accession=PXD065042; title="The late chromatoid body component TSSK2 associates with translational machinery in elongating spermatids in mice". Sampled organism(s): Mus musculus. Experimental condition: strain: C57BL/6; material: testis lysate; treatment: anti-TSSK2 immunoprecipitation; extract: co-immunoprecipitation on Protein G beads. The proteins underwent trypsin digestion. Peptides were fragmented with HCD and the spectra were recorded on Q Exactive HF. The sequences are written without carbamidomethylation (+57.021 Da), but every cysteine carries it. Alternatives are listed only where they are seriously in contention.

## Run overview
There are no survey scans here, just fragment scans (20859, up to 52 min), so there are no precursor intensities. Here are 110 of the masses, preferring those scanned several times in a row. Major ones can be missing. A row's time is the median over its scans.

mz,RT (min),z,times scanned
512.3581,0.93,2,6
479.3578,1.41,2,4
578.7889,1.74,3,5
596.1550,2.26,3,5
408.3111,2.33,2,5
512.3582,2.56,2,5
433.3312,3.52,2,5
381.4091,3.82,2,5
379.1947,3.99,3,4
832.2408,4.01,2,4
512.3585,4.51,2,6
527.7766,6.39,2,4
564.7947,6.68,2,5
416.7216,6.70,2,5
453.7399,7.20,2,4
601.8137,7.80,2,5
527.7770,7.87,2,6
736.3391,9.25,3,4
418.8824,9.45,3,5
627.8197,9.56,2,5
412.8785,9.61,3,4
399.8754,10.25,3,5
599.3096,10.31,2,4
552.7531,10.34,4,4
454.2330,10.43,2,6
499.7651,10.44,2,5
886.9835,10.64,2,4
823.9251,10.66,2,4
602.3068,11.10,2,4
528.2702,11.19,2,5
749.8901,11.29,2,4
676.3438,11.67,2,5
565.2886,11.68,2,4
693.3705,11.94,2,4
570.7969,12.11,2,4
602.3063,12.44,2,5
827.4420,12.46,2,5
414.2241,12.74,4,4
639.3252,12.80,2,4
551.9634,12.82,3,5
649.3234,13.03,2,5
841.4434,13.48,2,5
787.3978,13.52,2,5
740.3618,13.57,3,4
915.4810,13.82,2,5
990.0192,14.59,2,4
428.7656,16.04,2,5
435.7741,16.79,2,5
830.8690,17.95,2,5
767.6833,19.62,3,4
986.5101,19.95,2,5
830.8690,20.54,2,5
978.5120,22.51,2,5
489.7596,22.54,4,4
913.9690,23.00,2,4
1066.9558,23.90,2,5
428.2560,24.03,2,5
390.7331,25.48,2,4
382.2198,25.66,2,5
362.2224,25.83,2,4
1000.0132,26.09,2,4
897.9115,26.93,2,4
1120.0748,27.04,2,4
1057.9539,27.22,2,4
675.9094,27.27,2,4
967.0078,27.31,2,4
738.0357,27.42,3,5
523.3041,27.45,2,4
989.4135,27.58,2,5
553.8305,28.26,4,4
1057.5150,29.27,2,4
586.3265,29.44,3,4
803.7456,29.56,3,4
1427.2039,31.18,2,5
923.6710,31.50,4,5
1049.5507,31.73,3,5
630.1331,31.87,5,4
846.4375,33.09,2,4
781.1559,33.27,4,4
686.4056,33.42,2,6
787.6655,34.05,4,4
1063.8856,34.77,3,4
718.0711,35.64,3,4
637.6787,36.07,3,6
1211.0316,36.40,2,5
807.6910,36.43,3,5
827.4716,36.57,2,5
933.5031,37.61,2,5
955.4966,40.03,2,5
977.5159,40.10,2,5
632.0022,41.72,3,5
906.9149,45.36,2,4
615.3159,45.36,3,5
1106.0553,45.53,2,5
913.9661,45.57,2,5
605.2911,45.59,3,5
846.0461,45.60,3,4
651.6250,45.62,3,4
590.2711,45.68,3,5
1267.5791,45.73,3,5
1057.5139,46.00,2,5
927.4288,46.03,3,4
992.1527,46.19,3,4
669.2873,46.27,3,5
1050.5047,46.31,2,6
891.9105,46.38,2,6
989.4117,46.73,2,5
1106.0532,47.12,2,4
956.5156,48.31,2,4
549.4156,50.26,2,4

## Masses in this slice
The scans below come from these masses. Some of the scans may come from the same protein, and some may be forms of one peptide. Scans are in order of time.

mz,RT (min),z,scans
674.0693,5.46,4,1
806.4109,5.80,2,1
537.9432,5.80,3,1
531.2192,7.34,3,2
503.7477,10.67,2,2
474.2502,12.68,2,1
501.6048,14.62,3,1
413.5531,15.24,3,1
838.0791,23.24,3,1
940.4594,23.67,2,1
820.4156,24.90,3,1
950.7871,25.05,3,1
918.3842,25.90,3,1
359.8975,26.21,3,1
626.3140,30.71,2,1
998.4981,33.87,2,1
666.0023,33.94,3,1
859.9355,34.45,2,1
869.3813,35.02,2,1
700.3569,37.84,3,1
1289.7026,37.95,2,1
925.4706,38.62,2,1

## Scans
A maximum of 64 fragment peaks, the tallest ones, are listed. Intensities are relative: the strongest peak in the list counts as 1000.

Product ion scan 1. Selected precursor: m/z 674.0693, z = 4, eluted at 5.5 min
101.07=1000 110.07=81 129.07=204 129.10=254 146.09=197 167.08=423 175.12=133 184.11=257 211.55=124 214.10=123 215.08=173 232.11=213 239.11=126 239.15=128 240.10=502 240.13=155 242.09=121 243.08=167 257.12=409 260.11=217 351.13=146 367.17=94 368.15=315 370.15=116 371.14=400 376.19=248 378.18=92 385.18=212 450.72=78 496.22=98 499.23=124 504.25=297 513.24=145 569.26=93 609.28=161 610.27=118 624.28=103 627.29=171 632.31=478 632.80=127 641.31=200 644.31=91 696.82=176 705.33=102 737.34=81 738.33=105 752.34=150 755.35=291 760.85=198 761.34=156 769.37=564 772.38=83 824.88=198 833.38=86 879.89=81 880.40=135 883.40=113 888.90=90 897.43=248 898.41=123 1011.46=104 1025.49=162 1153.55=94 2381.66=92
Peptide: QMQKQQQQQQQQQQQHQQSNR
Reliability: 0.99
Protein: GRB10-interacting GYF protein 2 (Gigyf2, Q6Y7W8)
Peak assignments:
- a1, 101.07
- imm H, 110.07
- y1, 175.12
- a2, 232.11
- b2-H2O, 242.09
- b2-NH3, 243.08
- y6^3, 257.12
- b2, 260.11
- b3-H2O, 370.15
- b3-NH3, 371.14
- y3, 376.19
- b6-NH3^2, 378.18
- y6^2, 385.18
- b7^2, 450.72
- b4-NH3, 499.23
- y4, 504.25
- y8^2, 513.24
- b5-NH3, 627.29
- y5, 632.31
- y10-NH3^2, 632.80
- y10^2, 641.31
- b5, 644.31
- y11-NH3^2, 696.82
- y11^2, 705.33
- y6-NH3, 752.34
- b6-NH3, 755.35
- y12-NH3^2, 760.85
- y6, 769.37
- b6, 772.38
- y13-NH3^2, 824.88
- y13^2, 833.38
- y7-NH3, 880.40
- b7-NH3, 883.40
- y14-NH3^2, 888.90
- y7, 897.43
- b8-NH3, 1011.46
- y8, 1025.49
- y9, 1153.55

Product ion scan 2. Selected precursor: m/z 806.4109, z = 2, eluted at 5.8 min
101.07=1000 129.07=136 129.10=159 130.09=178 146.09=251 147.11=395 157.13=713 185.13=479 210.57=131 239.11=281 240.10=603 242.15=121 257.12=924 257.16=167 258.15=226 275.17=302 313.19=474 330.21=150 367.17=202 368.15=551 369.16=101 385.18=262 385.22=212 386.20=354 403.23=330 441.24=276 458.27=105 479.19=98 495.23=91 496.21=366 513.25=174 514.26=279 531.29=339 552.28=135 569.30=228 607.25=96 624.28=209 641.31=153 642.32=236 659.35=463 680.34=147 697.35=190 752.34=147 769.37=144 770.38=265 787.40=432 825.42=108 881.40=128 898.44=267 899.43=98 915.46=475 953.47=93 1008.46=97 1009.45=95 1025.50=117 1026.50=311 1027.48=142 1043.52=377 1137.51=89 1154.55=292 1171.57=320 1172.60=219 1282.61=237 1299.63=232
Peptide: ALQQQQQQQQQQK
Reliability: 0.99
Protein: GRB10-interacting GYF protein 2 (Gigyf2, Q6Y7W8)
Peak assignments:
- imm Q, 101.07
- y1-H2O, 129.10
- y1-NH3, 130.09
- y1, 147.11
- a2, 157.13
- b2, 185.13
- internal-LQ, 242.15
- internal-QQ, 257.12
- y2-H2O, 257.16
- y2-NH3, 258.15
- y2, 275.17
- b3, 313.19
- internal-QQQ, 385.18
- y3-H2O, 385.22
- y3-NH3, 386.20
- y3, 403.23
- b4, 441.24
- y4-NH3, 514.26
- y4, 531.29
- b5-NH3, 552.28
- b5, 569.30
- y5-NH3, 642.32
- y5, 659.35
- b6-NH3, 680.34
- b6, 697.35
- y6-NH3, 770.38
- y6, 787.40
- b7, 825.42
- y7-NH3, 898.44
- y7, 915.46
- b8, 953.47
- y8-NH3, 1026.50
- y8, 1043.52
- y9-NH3, 1154.55
- y9, 1171.57
- y10-NH3, 1282.61
- y10, 1299.63

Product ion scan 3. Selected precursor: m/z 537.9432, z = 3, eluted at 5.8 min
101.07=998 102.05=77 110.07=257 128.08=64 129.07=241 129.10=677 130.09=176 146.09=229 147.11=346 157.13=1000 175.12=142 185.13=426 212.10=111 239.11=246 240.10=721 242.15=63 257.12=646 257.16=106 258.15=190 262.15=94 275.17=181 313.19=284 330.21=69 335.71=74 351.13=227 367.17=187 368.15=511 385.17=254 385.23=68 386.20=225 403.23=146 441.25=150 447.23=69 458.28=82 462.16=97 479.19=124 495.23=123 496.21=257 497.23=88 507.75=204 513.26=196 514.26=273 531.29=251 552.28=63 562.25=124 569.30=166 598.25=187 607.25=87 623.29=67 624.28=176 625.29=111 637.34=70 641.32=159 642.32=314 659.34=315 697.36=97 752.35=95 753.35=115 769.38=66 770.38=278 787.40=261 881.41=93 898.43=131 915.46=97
The same neutral mass as scan 2, at another charge and at about the same time. The peaks in common include that scan's b6, y1, y2, y3, y4, y5, y6 and y7.
Peptide: ALQQQQQQQQQQK
Reliability: 0.99
Protein: GRB10-interacting GYF protein 2 (Gigyf2, Q6Y7W8)
Peak assignments:
- imm Q, 101.07
- y1-H2O, 129.10
- y1-NH3, 130.09
- y1, 147.11
- a2, 157.13
- b2, 185.13
- y2-H2O, 257.16
- y2-NH3, 258.15
- y2, 275.17
- b3, 313.19
- y3-NH3, 386.20
- y3, 403.23
- b4, 441.25
- y4-NH3, 514.26
- y4, 531.29
- b5-NH3, 552.28
- b5, 569.30
- y5-NH3, 642.32
- y5, 659.34
- b6, 697.36
- y6-NH3, 770.38
- y6, 787.40
- y7-NH3, 898.43
- y7, 915.46

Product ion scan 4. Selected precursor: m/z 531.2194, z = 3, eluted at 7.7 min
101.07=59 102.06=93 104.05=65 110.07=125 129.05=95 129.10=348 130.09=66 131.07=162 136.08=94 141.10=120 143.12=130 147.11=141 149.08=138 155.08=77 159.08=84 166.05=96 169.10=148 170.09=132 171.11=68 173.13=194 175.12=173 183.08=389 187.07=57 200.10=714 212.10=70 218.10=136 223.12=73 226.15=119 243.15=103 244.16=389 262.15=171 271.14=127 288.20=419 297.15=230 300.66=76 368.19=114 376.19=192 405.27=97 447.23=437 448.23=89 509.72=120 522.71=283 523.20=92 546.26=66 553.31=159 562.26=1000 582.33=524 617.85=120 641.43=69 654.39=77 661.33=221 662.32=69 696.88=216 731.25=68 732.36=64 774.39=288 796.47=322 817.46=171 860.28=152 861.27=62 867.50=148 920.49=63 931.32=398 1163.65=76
Peptide: (pyro)-QEIDM(ox)EDEEADLR
Reliability: 0.90
Protein: Ataxin-3 (Atxn3, Q9CVD2)
Peak assignments:
- imm Q, 101.07
- imm E, 102.06
- imm M, 104.05
- y1, 175.12
- y2, 288.20
- y6, 732.36
- b7, 860.28
Further peaks fit a co-eluting peptide: AQASAPAQAPKGAQAPK, charge 3, m/z 531.29; its peaks: y1 147.11, b2 200.10, y2 244.16, b3 271.14, y8 796.47, y9 867.50, y12 1163.65

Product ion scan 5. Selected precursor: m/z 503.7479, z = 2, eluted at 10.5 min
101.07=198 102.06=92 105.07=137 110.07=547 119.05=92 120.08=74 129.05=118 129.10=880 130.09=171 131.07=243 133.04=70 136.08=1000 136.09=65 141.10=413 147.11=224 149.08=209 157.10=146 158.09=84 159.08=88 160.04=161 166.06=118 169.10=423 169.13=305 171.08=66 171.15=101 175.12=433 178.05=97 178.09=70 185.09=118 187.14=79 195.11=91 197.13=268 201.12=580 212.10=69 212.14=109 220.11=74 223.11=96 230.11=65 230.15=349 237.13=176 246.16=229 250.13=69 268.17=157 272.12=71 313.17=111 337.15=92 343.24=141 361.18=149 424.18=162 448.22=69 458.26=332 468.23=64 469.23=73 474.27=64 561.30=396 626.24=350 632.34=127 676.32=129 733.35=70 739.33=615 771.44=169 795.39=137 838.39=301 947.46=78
Peptide: unassigned

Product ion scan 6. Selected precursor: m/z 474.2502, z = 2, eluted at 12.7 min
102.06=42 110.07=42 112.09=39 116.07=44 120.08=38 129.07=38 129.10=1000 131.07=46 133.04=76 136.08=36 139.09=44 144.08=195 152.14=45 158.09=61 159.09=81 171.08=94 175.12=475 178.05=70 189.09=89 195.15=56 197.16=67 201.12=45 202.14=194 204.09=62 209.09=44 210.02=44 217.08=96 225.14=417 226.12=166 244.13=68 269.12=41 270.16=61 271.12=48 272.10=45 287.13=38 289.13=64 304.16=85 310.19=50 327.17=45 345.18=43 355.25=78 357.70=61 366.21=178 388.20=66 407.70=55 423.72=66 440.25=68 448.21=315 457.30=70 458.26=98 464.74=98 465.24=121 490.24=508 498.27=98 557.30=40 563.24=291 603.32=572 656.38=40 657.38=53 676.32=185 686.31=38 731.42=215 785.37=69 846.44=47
Peptide: TDKLWER
Reliability: 0.99
Protein: ATP-dependent RNA helicase DDX1 (Ddx1, Q91VR5)
Peak assignments:
- imm E, 102.06
- imm R-NH3, 112.09
- y1-NH3, 158.09
- imm W, 159.09
- y1, 175.12
- a2, 189.09
- b2, 217.08
- y2-NH3, 287.13
- y2, 304.16
- b3-H2O, 327.17
- b3, 345.18
- y5-NH3^2, 357.70
- y5^2, 366.21
- y6^2, 423.72
- b4-H2O, 440.25
- b4, 458.26
- y3, 490.24
- internal-KLWE, 557.30
- y4, 603.32
- y5, 731.42
- y6, 846.44

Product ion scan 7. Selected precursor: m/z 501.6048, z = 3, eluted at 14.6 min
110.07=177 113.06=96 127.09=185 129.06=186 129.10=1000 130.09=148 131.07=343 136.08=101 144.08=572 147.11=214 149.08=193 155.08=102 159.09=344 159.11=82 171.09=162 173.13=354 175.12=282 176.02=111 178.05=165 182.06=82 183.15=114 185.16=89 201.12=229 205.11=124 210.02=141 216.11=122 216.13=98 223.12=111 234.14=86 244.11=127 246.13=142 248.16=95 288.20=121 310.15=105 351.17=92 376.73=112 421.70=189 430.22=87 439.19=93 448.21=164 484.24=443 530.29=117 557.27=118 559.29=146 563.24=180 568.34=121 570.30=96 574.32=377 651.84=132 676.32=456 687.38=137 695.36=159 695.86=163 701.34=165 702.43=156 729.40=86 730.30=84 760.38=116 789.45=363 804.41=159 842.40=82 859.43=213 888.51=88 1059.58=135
Peptide: LSGWGNVSKPAGTTK
Reliability: 0.99
Protein: GRB10-interacting GYF protein 2 (Gigyf2, Q6Y7W8)
Peak assignments:
- y1-H2O, 129.10
- y1-NH3, 130.09
- y1, 147.11
- imm W, 159.09
- a2, 173.13
- b2, 201.12
- y2, 248.16
- y11^2, 530.29
- y6, 574.32
- y13^2, 651.84
- y14^2, 695.36
- y14^2 13C, 695.86
- y8, 789.45
- y9, 888.51
- y11, 1059.58

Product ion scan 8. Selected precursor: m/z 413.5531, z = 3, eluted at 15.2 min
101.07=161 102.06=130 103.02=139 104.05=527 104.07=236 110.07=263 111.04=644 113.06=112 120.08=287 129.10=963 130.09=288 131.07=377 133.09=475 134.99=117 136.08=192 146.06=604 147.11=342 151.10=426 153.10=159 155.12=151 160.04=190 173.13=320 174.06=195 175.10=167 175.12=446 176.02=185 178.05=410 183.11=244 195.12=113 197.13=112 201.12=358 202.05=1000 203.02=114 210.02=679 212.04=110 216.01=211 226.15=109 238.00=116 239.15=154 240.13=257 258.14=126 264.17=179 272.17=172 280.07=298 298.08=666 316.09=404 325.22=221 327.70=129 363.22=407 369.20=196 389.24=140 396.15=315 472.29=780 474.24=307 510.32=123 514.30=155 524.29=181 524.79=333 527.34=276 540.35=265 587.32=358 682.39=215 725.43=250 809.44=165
Peptide: (ac)-MQKYEKLEK
Reliability: 0.95
Protein: Cyclin-dependent kinase 5 (Cdk5, P49615)
Peak assignments:
- imm Q, 101.07
- imm E, 102.06
- imm M, 104.05
- y1-H2O, 129.10
- y1-NH3, 130.09
- imm Y, 136.08
- a1, 146.06
- y1, 147.11
- b1, 174.06
- y3^2, 195.12
- y2-H2O, 258.14
- y3, 389.24
- y8-H2O^2, 524.29
- y8-NH3^2, 524.79
- y6, 809.44

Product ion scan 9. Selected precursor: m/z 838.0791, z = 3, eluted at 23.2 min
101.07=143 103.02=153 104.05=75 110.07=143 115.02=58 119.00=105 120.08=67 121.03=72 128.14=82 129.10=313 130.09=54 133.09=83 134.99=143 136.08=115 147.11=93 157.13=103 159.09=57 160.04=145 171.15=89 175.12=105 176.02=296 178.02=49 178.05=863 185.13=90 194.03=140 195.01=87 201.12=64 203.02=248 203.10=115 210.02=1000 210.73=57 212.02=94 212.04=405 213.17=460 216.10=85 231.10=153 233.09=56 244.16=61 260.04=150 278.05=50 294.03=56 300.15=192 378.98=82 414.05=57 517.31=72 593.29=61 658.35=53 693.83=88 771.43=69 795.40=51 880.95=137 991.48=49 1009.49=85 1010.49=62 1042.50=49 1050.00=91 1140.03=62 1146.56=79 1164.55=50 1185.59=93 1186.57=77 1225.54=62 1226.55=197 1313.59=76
Peptide: IADLGNACWVHKHFTEDIQTR via the M+1 peak
Reliability: 0.90
Protein: SRSF protein kinase 2 (Srpk2, O54781) (or a close relative)
Peak assignments:
- imm Q, 101.07
- imm H, 110.07
- imm F, 120.08
- a2, 157.13
- imm W, 159.09
- y1, 175.12
- b2, 185.13
- b3, 300.15
- y4, 517.31
- y8-H2O, 991.48
- y8, 1009.49
- y17^2, 1050.00
- y9, 1146.56

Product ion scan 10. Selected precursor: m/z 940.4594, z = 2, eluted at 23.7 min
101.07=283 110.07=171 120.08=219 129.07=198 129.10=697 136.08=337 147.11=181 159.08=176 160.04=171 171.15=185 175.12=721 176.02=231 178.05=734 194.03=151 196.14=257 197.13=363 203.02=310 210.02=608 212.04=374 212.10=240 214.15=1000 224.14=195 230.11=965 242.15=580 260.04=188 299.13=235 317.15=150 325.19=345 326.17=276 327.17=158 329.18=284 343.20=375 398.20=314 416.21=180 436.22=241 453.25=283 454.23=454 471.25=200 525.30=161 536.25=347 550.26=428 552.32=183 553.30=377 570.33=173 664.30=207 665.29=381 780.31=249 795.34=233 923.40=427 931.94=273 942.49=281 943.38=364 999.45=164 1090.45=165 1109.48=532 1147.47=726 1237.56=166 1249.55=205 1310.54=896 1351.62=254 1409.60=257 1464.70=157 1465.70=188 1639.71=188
Peptide: TGASVLNKWQMNPYDR
Reliability: 0.99
Protein: ATP-dependent RNA helicase DDX1 (Ddx1, Q91VR5)
Peak assignments:
- imm Q, 101.07
- imm Y, 136.08
- b2, 159.08
- y1, 175.12
- b3-H2O, 212.10
- b3, 230.11
- b4-H2O, 299.13
- b4, 317.15
- b5-H2O, 398.20
- b5, 416.21
- y4, 550.26
- y5, 664.30
- y6, 795.34
- y7, 923.40
- parent-NH3^2, 931.94
- y8, 1109.48
- y9, 1237.56
- y10, 1351.62
- y11, 1464.70
- y11 13C, 1465.70

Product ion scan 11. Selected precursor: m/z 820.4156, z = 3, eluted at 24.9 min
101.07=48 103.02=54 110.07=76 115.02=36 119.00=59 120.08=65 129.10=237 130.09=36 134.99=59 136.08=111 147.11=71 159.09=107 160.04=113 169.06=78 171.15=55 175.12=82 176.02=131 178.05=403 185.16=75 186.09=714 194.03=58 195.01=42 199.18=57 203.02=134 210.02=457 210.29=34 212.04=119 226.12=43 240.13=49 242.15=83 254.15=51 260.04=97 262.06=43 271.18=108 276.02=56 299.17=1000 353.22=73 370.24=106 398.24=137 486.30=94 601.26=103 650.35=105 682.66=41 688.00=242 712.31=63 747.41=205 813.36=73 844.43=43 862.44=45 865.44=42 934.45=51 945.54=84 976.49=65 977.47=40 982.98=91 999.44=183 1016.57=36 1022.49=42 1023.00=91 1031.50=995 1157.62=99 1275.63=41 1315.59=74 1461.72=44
Peptide: ANLVPPYQDSVGNKNDGGFPLTR
Reliability: 0.99
Protein: Tudor domain-containing protein 6 (Tdrd6, P61407)
Peak assignments:
- imm Q, 101.07
- imm F, 120.08
- imm Y, 136.08
- b2-NH3, 169.06
- y1, 175.12
- b2, 186.09
- a3, 271.18
- b3, 299.17
- a4, 370.24
- b4, 398.24
- y4, 486.30
- internal-PPYQD, 601.26
- y7, 747.41
- y8-H2O, 844.43
- y8, 862.44
- y17^2, 934.45
- y9, 976.49
- y18^2, 982.98
- y19-H2O^2, 1022.49
- y19-NH3^2, 1023.00
- y19^2, 1031.50
- y12, 1275.63

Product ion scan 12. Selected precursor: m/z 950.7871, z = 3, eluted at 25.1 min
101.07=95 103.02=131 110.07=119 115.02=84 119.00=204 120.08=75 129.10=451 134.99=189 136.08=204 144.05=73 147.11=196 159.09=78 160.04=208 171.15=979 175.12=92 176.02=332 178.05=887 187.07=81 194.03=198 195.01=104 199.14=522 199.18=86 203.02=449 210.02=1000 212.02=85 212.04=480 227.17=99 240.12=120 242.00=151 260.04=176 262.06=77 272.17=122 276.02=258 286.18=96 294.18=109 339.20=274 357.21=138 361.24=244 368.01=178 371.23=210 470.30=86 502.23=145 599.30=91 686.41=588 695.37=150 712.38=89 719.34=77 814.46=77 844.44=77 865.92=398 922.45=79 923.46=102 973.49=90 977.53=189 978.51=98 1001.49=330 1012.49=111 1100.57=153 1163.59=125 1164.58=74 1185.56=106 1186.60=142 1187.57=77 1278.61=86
Peptide: ILEENITSAEASGEQDGEYQPEVTLK
Reliability: 0.90
Protein: SRSF protein kinase 2 (Srpk2, O54781)
Peak assignments:
- imm Q, 101.07
- y1-H2O, 129.10
- imm Y, 136.08
- y1, 147.11
- a2, 199.18
- b2, 227.17
- y5-H2O^2, 286.18
- y3, 361.24
- b5, 599.30
- y6, 686.41
- b6, 712.38
- y7, 814.46
- y8, 977.53
- y10, 1163.59
- y11, 1278.61

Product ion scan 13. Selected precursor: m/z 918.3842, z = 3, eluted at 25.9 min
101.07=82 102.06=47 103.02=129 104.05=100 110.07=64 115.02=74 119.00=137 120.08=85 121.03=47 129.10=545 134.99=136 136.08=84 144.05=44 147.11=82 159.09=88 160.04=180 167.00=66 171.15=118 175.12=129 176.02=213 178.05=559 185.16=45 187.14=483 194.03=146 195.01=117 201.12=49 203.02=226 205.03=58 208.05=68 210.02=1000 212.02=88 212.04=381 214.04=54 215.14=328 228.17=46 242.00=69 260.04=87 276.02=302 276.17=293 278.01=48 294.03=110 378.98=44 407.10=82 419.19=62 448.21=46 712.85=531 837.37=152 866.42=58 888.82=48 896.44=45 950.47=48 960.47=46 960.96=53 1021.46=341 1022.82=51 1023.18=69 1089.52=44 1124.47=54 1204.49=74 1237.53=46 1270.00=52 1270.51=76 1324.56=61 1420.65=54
Peptide: TLMCDIEDYCKSSEPSPYEGDTR
Reliability: 0.90
Protein: Tudor domain-containing protein 6 (Tdrd6, P61407)
Peak assignments:
- imm E, 102.06
- imm M, 104.05
- imm Y, 136.08
- y1, 175.12
- a2, 187.14
- b2, 215.14
- y2, 276.17
- internal-MCD, 407.10
- y7^2, 419.19
- y4, 448.21
- y7, 837.37
- y9, 1021.46
- y19^2, 1124.47
- y20^2, 1204.49
- y11, 1237.53
- y21^2, 1270.00
- y12, 1324.56

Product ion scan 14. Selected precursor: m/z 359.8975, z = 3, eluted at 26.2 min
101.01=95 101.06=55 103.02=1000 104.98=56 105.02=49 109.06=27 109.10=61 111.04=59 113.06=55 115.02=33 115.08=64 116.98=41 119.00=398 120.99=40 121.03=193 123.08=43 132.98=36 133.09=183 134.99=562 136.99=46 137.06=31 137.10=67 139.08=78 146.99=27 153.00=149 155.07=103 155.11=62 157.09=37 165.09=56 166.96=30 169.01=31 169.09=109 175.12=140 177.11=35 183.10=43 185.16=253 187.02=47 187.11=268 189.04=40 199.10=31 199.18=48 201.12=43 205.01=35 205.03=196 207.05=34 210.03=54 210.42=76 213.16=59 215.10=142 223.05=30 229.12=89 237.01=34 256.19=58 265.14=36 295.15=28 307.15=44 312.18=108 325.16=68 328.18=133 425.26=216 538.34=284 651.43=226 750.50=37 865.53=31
Peptide: VLDVLLLHR
Reliability: 0.99
Protein: Tudor domain-containing protein 6 (Tdrd6, P61407)
Peak assignments:
- y1, 175.12
- a2, 185.16
- b2, 213.16
- y2-NH3, 295.15
- y2, 312.18
- b3, 328.18
- y3, 425.26
- y4, 538.34
- y5, 651.43
- y6, 750.50
- y7, 865.53

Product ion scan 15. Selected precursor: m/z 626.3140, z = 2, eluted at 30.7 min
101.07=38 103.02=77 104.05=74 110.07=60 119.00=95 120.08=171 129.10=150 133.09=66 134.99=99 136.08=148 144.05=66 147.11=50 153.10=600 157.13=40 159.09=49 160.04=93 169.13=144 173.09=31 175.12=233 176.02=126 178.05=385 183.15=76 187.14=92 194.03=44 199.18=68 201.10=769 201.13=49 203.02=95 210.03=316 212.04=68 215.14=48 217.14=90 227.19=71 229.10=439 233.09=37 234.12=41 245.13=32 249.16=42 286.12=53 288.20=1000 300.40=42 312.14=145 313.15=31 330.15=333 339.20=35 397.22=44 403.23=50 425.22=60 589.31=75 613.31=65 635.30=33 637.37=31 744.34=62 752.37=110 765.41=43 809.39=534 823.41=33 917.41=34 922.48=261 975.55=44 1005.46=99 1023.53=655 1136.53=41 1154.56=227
Peptide: PMTLGYWDIR
Reliability: 0.99
Protein: Glutathione S-transferase Mu 2 (Gstm2, P15626) (or a close relative)
Peak assignments:
- imm M, 104.05
- imm Y, 136.08
- imm W, 159.09
- y1, 175.12
- internal-TL-CO, 187.14
- a2, 201.10
- internal-TL, 215.14
- b2, 229.10
- internal-MT, 233.09
- y2, 288.20
- b3-H2O, 312.14
- b3, 330.15
- y3, 403.23
- b4-H2O, 425.22
- y4, 589.31
- y5, 752.37
- y6, 809.39
- y7, 922.48
- y8, 1023.53
- y9, 1154.56

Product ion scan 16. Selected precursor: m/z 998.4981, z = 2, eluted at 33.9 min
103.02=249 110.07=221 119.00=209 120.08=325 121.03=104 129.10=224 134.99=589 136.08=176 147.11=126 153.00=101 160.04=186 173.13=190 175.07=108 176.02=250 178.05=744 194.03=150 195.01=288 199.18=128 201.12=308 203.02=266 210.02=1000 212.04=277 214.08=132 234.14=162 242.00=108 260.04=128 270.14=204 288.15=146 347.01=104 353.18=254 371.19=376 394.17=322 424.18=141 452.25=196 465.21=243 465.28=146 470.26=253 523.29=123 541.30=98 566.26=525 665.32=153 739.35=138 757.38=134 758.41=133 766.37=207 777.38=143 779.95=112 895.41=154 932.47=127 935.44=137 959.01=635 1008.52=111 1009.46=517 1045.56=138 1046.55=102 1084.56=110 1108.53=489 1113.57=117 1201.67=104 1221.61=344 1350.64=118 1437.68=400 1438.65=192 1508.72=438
Peptide: SLSTVASELVNETVTACSK
Reliability: 0.99
Protein: A-kinase anchor protein 3 (Akap3, O88987)
Peak assignments:
- y1-H2O, 129.10
- y1, 147.11
- a2, 173.13
- b2, 201.12
- y2, 234.14
- b3-H2O, 270.14
- b3, 288.15
- b4-H2O, 371.19
- y3, 394.17
- y4, 465.21
- b5-H2O, 470.26
- b6-H2O, 541.30
- y5, 566.26
- y6, 665.32
- b8-H2O, 757.38
- y7, 766.37
- y8, 895.41
- y9, 1009.46
- b11-NH3, 1084.56
- y10, 1108.53
- y11, 1221.61
- y12, 1350.64
- y13, 1437.68
- y14, 1508.72

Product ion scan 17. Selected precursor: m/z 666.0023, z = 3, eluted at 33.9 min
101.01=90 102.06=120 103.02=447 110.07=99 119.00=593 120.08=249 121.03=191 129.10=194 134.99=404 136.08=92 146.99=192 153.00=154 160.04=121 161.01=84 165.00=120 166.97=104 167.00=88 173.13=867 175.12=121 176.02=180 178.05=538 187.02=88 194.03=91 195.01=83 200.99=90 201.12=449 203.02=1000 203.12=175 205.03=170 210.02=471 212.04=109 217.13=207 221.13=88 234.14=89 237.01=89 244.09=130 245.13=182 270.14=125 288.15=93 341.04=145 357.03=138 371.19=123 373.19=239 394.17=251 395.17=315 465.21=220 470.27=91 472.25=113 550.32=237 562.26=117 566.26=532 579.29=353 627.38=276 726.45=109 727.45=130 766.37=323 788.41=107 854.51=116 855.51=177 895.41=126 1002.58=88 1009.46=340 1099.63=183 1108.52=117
Same neutral mass as scan 16, at another charge and at about the same time. Recurring here: scan 16's y2, y3, y4, y5, y7, y8, y9 and y10.
Peptide: SLSTVASELVNETVTACSK
Reliability: 0.99
Protein: A-kinase anchor protein 3 (Akap3, O88987)
Peak assignments:
- imm E, 102.06
- y1-H2O, 129.10
- a2, 173.13
- b2, 201.12
- y2, 234.14
- b3-H2O, 270.14
- b3, 288.15
- b4-H2O, 371.19
- y3, 394.17
- y4, 465.21
- y5, 566.26
- y7, 766.37
- y8, 895.41
- y9, 1009.46
- y10, 1108.52

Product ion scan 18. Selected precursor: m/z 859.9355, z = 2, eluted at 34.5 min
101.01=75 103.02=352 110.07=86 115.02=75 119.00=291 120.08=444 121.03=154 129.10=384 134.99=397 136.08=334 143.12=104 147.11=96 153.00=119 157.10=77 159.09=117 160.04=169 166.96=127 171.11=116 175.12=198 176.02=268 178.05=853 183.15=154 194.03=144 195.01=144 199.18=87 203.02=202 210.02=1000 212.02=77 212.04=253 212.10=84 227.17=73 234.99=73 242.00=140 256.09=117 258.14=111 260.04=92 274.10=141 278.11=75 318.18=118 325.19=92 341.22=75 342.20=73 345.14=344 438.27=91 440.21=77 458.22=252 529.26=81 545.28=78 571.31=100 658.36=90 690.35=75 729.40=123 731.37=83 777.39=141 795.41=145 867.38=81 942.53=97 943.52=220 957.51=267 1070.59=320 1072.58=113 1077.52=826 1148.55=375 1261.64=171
Peptide: DSAALLAPLFSEEEAR
Reliability: 0.90
Protein: Tudor domain-containing protein 6 (Tdrd6, P61407)
Peak assignments:
- imm F, 120.08
- y1, 175.12
- b3-H2O, 256.09
- b3, 274.10
- b4, 345.14
- b5-H2O, 440.21
- b5, 458.22
- b6, 571.31
- y7, 867.38
- y9, 1077.52
- y10, 1148.55
- y11, 1261.64
Further peaks fit a co-eluting peptide: GVTYNIIVEALQNQR, charge 2, m/z 859.46; its peaks: b2 157.10, b3 258.14, y4 545.28, y5 658.36, y6 729.40, y8 957.51, y9 1070.59

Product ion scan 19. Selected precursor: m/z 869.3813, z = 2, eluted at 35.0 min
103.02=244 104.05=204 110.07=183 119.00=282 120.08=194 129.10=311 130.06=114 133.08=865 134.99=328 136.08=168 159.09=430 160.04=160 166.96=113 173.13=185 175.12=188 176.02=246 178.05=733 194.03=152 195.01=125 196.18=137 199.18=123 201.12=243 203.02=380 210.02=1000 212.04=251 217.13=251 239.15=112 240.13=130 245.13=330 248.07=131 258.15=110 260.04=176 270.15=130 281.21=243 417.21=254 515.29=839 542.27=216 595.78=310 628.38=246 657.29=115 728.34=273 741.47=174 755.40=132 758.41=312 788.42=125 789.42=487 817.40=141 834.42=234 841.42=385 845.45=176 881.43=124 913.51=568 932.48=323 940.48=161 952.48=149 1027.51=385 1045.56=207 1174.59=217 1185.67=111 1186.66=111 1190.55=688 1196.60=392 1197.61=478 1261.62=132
Peptide: CSNDSFSVIADYFGR
Reliability: 0.90
Protein: Vacuolar protein sorting-associated protein 11 homolog (Vps11, Q91W86)
Peak assignments:
- imm F, 120.08
- imm Y, 136.08
- y1, 175.12
- b2, 248.07
- y4, 542.27
- y5, 657.29
- y6, 728.34
- y7, 841.42
- y8, 940.48
- y9, 1027.51
- y10, 1174.59
- y11, 1261.62

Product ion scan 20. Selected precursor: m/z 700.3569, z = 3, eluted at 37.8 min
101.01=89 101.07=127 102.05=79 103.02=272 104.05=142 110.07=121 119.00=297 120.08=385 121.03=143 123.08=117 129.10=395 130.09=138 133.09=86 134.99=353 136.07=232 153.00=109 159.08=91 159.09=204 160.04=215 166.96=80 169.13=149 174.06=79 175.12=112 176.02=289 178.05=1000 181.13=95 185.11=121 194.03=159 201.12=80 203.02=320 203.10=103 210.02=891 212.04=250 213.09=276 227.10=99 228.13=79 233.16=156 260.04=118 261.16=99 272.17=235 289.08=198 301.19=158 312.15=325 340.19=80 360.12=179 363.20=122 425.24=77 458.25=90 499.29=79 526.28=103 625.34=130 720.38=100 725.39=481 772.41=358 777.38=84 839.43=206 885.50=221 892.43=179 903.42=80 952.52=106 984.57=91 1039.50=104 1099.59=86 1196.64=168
Peptide: no confident match

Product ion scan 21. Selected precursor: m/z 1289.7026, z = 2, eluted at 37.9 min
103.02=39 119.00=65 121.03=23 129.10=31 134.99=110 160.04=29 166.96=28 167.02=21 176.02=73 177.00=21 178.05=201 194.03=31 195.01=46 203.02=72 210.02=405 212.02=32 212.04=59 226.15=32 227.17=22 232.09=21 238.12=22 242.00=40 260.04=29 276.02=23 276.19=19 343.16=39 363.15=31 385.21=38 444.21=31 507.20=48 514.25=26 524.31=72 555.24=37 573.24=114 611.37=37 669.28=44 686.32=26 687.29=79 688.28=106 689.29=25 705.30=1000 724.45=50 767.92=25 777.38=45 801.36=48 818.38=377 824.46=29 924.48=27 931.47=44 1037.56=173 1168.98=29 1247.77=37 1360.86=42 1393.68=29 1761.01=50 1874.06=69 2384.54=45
Peptide: AALEEPKGQIPSSLLLLLPTGSTEN
Reliability: 0.90
Protein: Ataxin 2 (Atxn2, F6U2C2)
Peak assignments:
- internal-PK, 226.15
- internal-LL, 227.17
- internal-PTGS, 343.16
- b4, 385.21
- internal-PTGST, 444.21
- y5, 507.20
- b5, 514.25
- internal-PKGQI, 524.31
- internal-PTGSTE, 573.24
- internal-PSSLLL, 611.37
- y7-H2O, 687.29
- y7-NH3, 688.28
- y7, 705.30
- b15^2, 767.92
- y8-NH3, 801.36
- y8, 818.38
- y9, 931.47
- b10, 1037.56
- b17, 1761.01

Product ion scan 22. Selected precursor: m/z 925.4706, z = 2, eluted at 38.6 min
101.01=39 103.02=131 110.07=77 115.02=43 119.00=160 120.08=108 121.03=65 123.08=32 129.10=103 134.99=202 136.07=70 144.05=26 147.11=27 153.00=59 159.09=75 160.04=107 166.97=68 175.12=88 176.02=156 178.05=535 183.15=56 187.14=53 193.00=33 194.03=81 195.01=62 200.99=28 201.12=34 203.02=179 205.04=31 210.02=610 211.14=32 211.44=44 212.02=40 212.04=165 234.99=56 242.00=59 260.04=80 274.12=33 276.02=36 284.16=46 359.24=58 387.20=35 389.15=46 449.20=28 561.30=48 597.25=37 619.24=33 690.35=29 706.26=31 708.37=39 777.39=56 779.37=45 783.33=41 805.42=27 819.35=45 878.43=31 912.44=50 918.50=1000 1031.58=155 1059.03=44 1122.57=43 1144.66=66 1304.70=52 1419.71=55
Peptide: LSTEDCLIPLFSDALR
Reliability: 0.99
Protein: Serine/threonine-protein kinase SMG1 (Smg1, Q8BKX6)
Peak assignments:
- imm F, 120.08
- y1, 175.12
- b2, 201.12
- b3-H2O, 284.16
- y3, 359.24
- internal-CLI, 387.20
- internal-DCL, 389.15
- y5, 561.30
- y6-H2O, 690.35
- b6, 706.26
- y6, 708.37
- b7, 819.35
- y8, 918.50
- y9, 1031.58
- y10, 1144.66
- y11, 1304.70
- y12, 1419.71

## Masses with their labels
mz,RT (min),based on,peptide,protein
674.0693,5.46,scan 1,QMQKQQQQQQQQQQQHQQSNR,Gigyf2
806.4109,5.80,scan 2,ALQQQQQQQQQQK,Gigyf2
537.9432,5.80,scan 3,ALQQQQQQQQQQK,Gigyf2
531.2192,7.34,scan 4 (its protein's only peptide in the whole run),(pyro)-QEIDM(ox)EDEEADLR,Atxn3 (rests on one peptide)
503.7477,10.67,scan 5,unlabelled,-
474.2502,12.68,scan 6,TDKLWER,Ddx1
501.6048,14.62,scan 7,LSGWGNVSKPAGTTK,Gigyf2
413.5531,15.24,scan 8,(ac)-MQKYEKLEK,Cdk5
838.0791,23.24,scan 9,IADLGNACWVHKHFTEDIQTR via the M+1 peak,Srpk2 (or a close relative)
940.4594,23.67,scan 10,TGASVLNKWQMNPYDR,Ddx1
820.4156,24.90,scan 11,ANLVPPYQDSVGNKNDGGFPLTR,Tdrd6
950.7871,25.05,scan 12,ILEENITSAEASGEQDGEYQPEVTLK,Srpk2
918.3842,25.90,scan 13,TLMCDIEDYCKSSEPSPYEGDTR,Tdrd6
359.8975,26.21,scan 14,VLDVLLLHR,Tdrd6
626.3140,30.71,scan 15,PMTLGYWDIR,Gstm2 (or a close relative)
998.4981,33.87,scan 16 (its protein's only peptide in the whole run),SLSTVASELVNETVTACSK,Akap3 (rests on one peptide)
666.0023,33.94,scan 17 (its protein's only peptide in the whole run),SLSTVASELVNETVTACSK,Akap3 (rests on one peptide)
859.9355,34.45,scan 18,DSAALLAPLFSEEEAR,Tdrd6
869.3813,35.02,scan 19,CSNDSFSVIADYFGR,Vps11
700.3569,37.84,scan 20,unlabelled,-
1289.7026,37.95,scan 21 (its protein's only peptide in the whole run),AALEEPKGQIPSSLLLLLPTGSTEN,Atxn2 (rests on one peptide)
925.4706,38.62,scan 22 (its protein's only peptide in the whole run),LSTEDCLIPLFSDALR,Smg1 (rests on one peptide)

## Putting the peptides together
- Scans 1, 2, 3 and 7: 3 peptides of GRB10-interacting GYF protein 2 (Gigyf2, Q6Y7W8). These scans cover residues 975-1002 and 1014-1034 of its 1291 residues.
- Scans 6 and 10: 2 peptides of ATP-dependent RNA helicase DDX1 (Ddx1, Q91VR5). These scans cover residues 83-98 and 452-458 of its 740 residues.
- Scans 9 and 12: 2 peptides of SRSF protein kinase 2 (Srpk2, O54781). These scans cover residues 299-324 and 521-541 of its 681 residues. 1 of the peptides could also come from a close relative.
- Scans 11, 13, 14 and 18: 4 peptides of Tudor domain-containing protein 6 (Tdrd6, P61407). These scans cover residues 170-178, 803-825, 1239-1261 and 1991-2006 of its 2134 residues.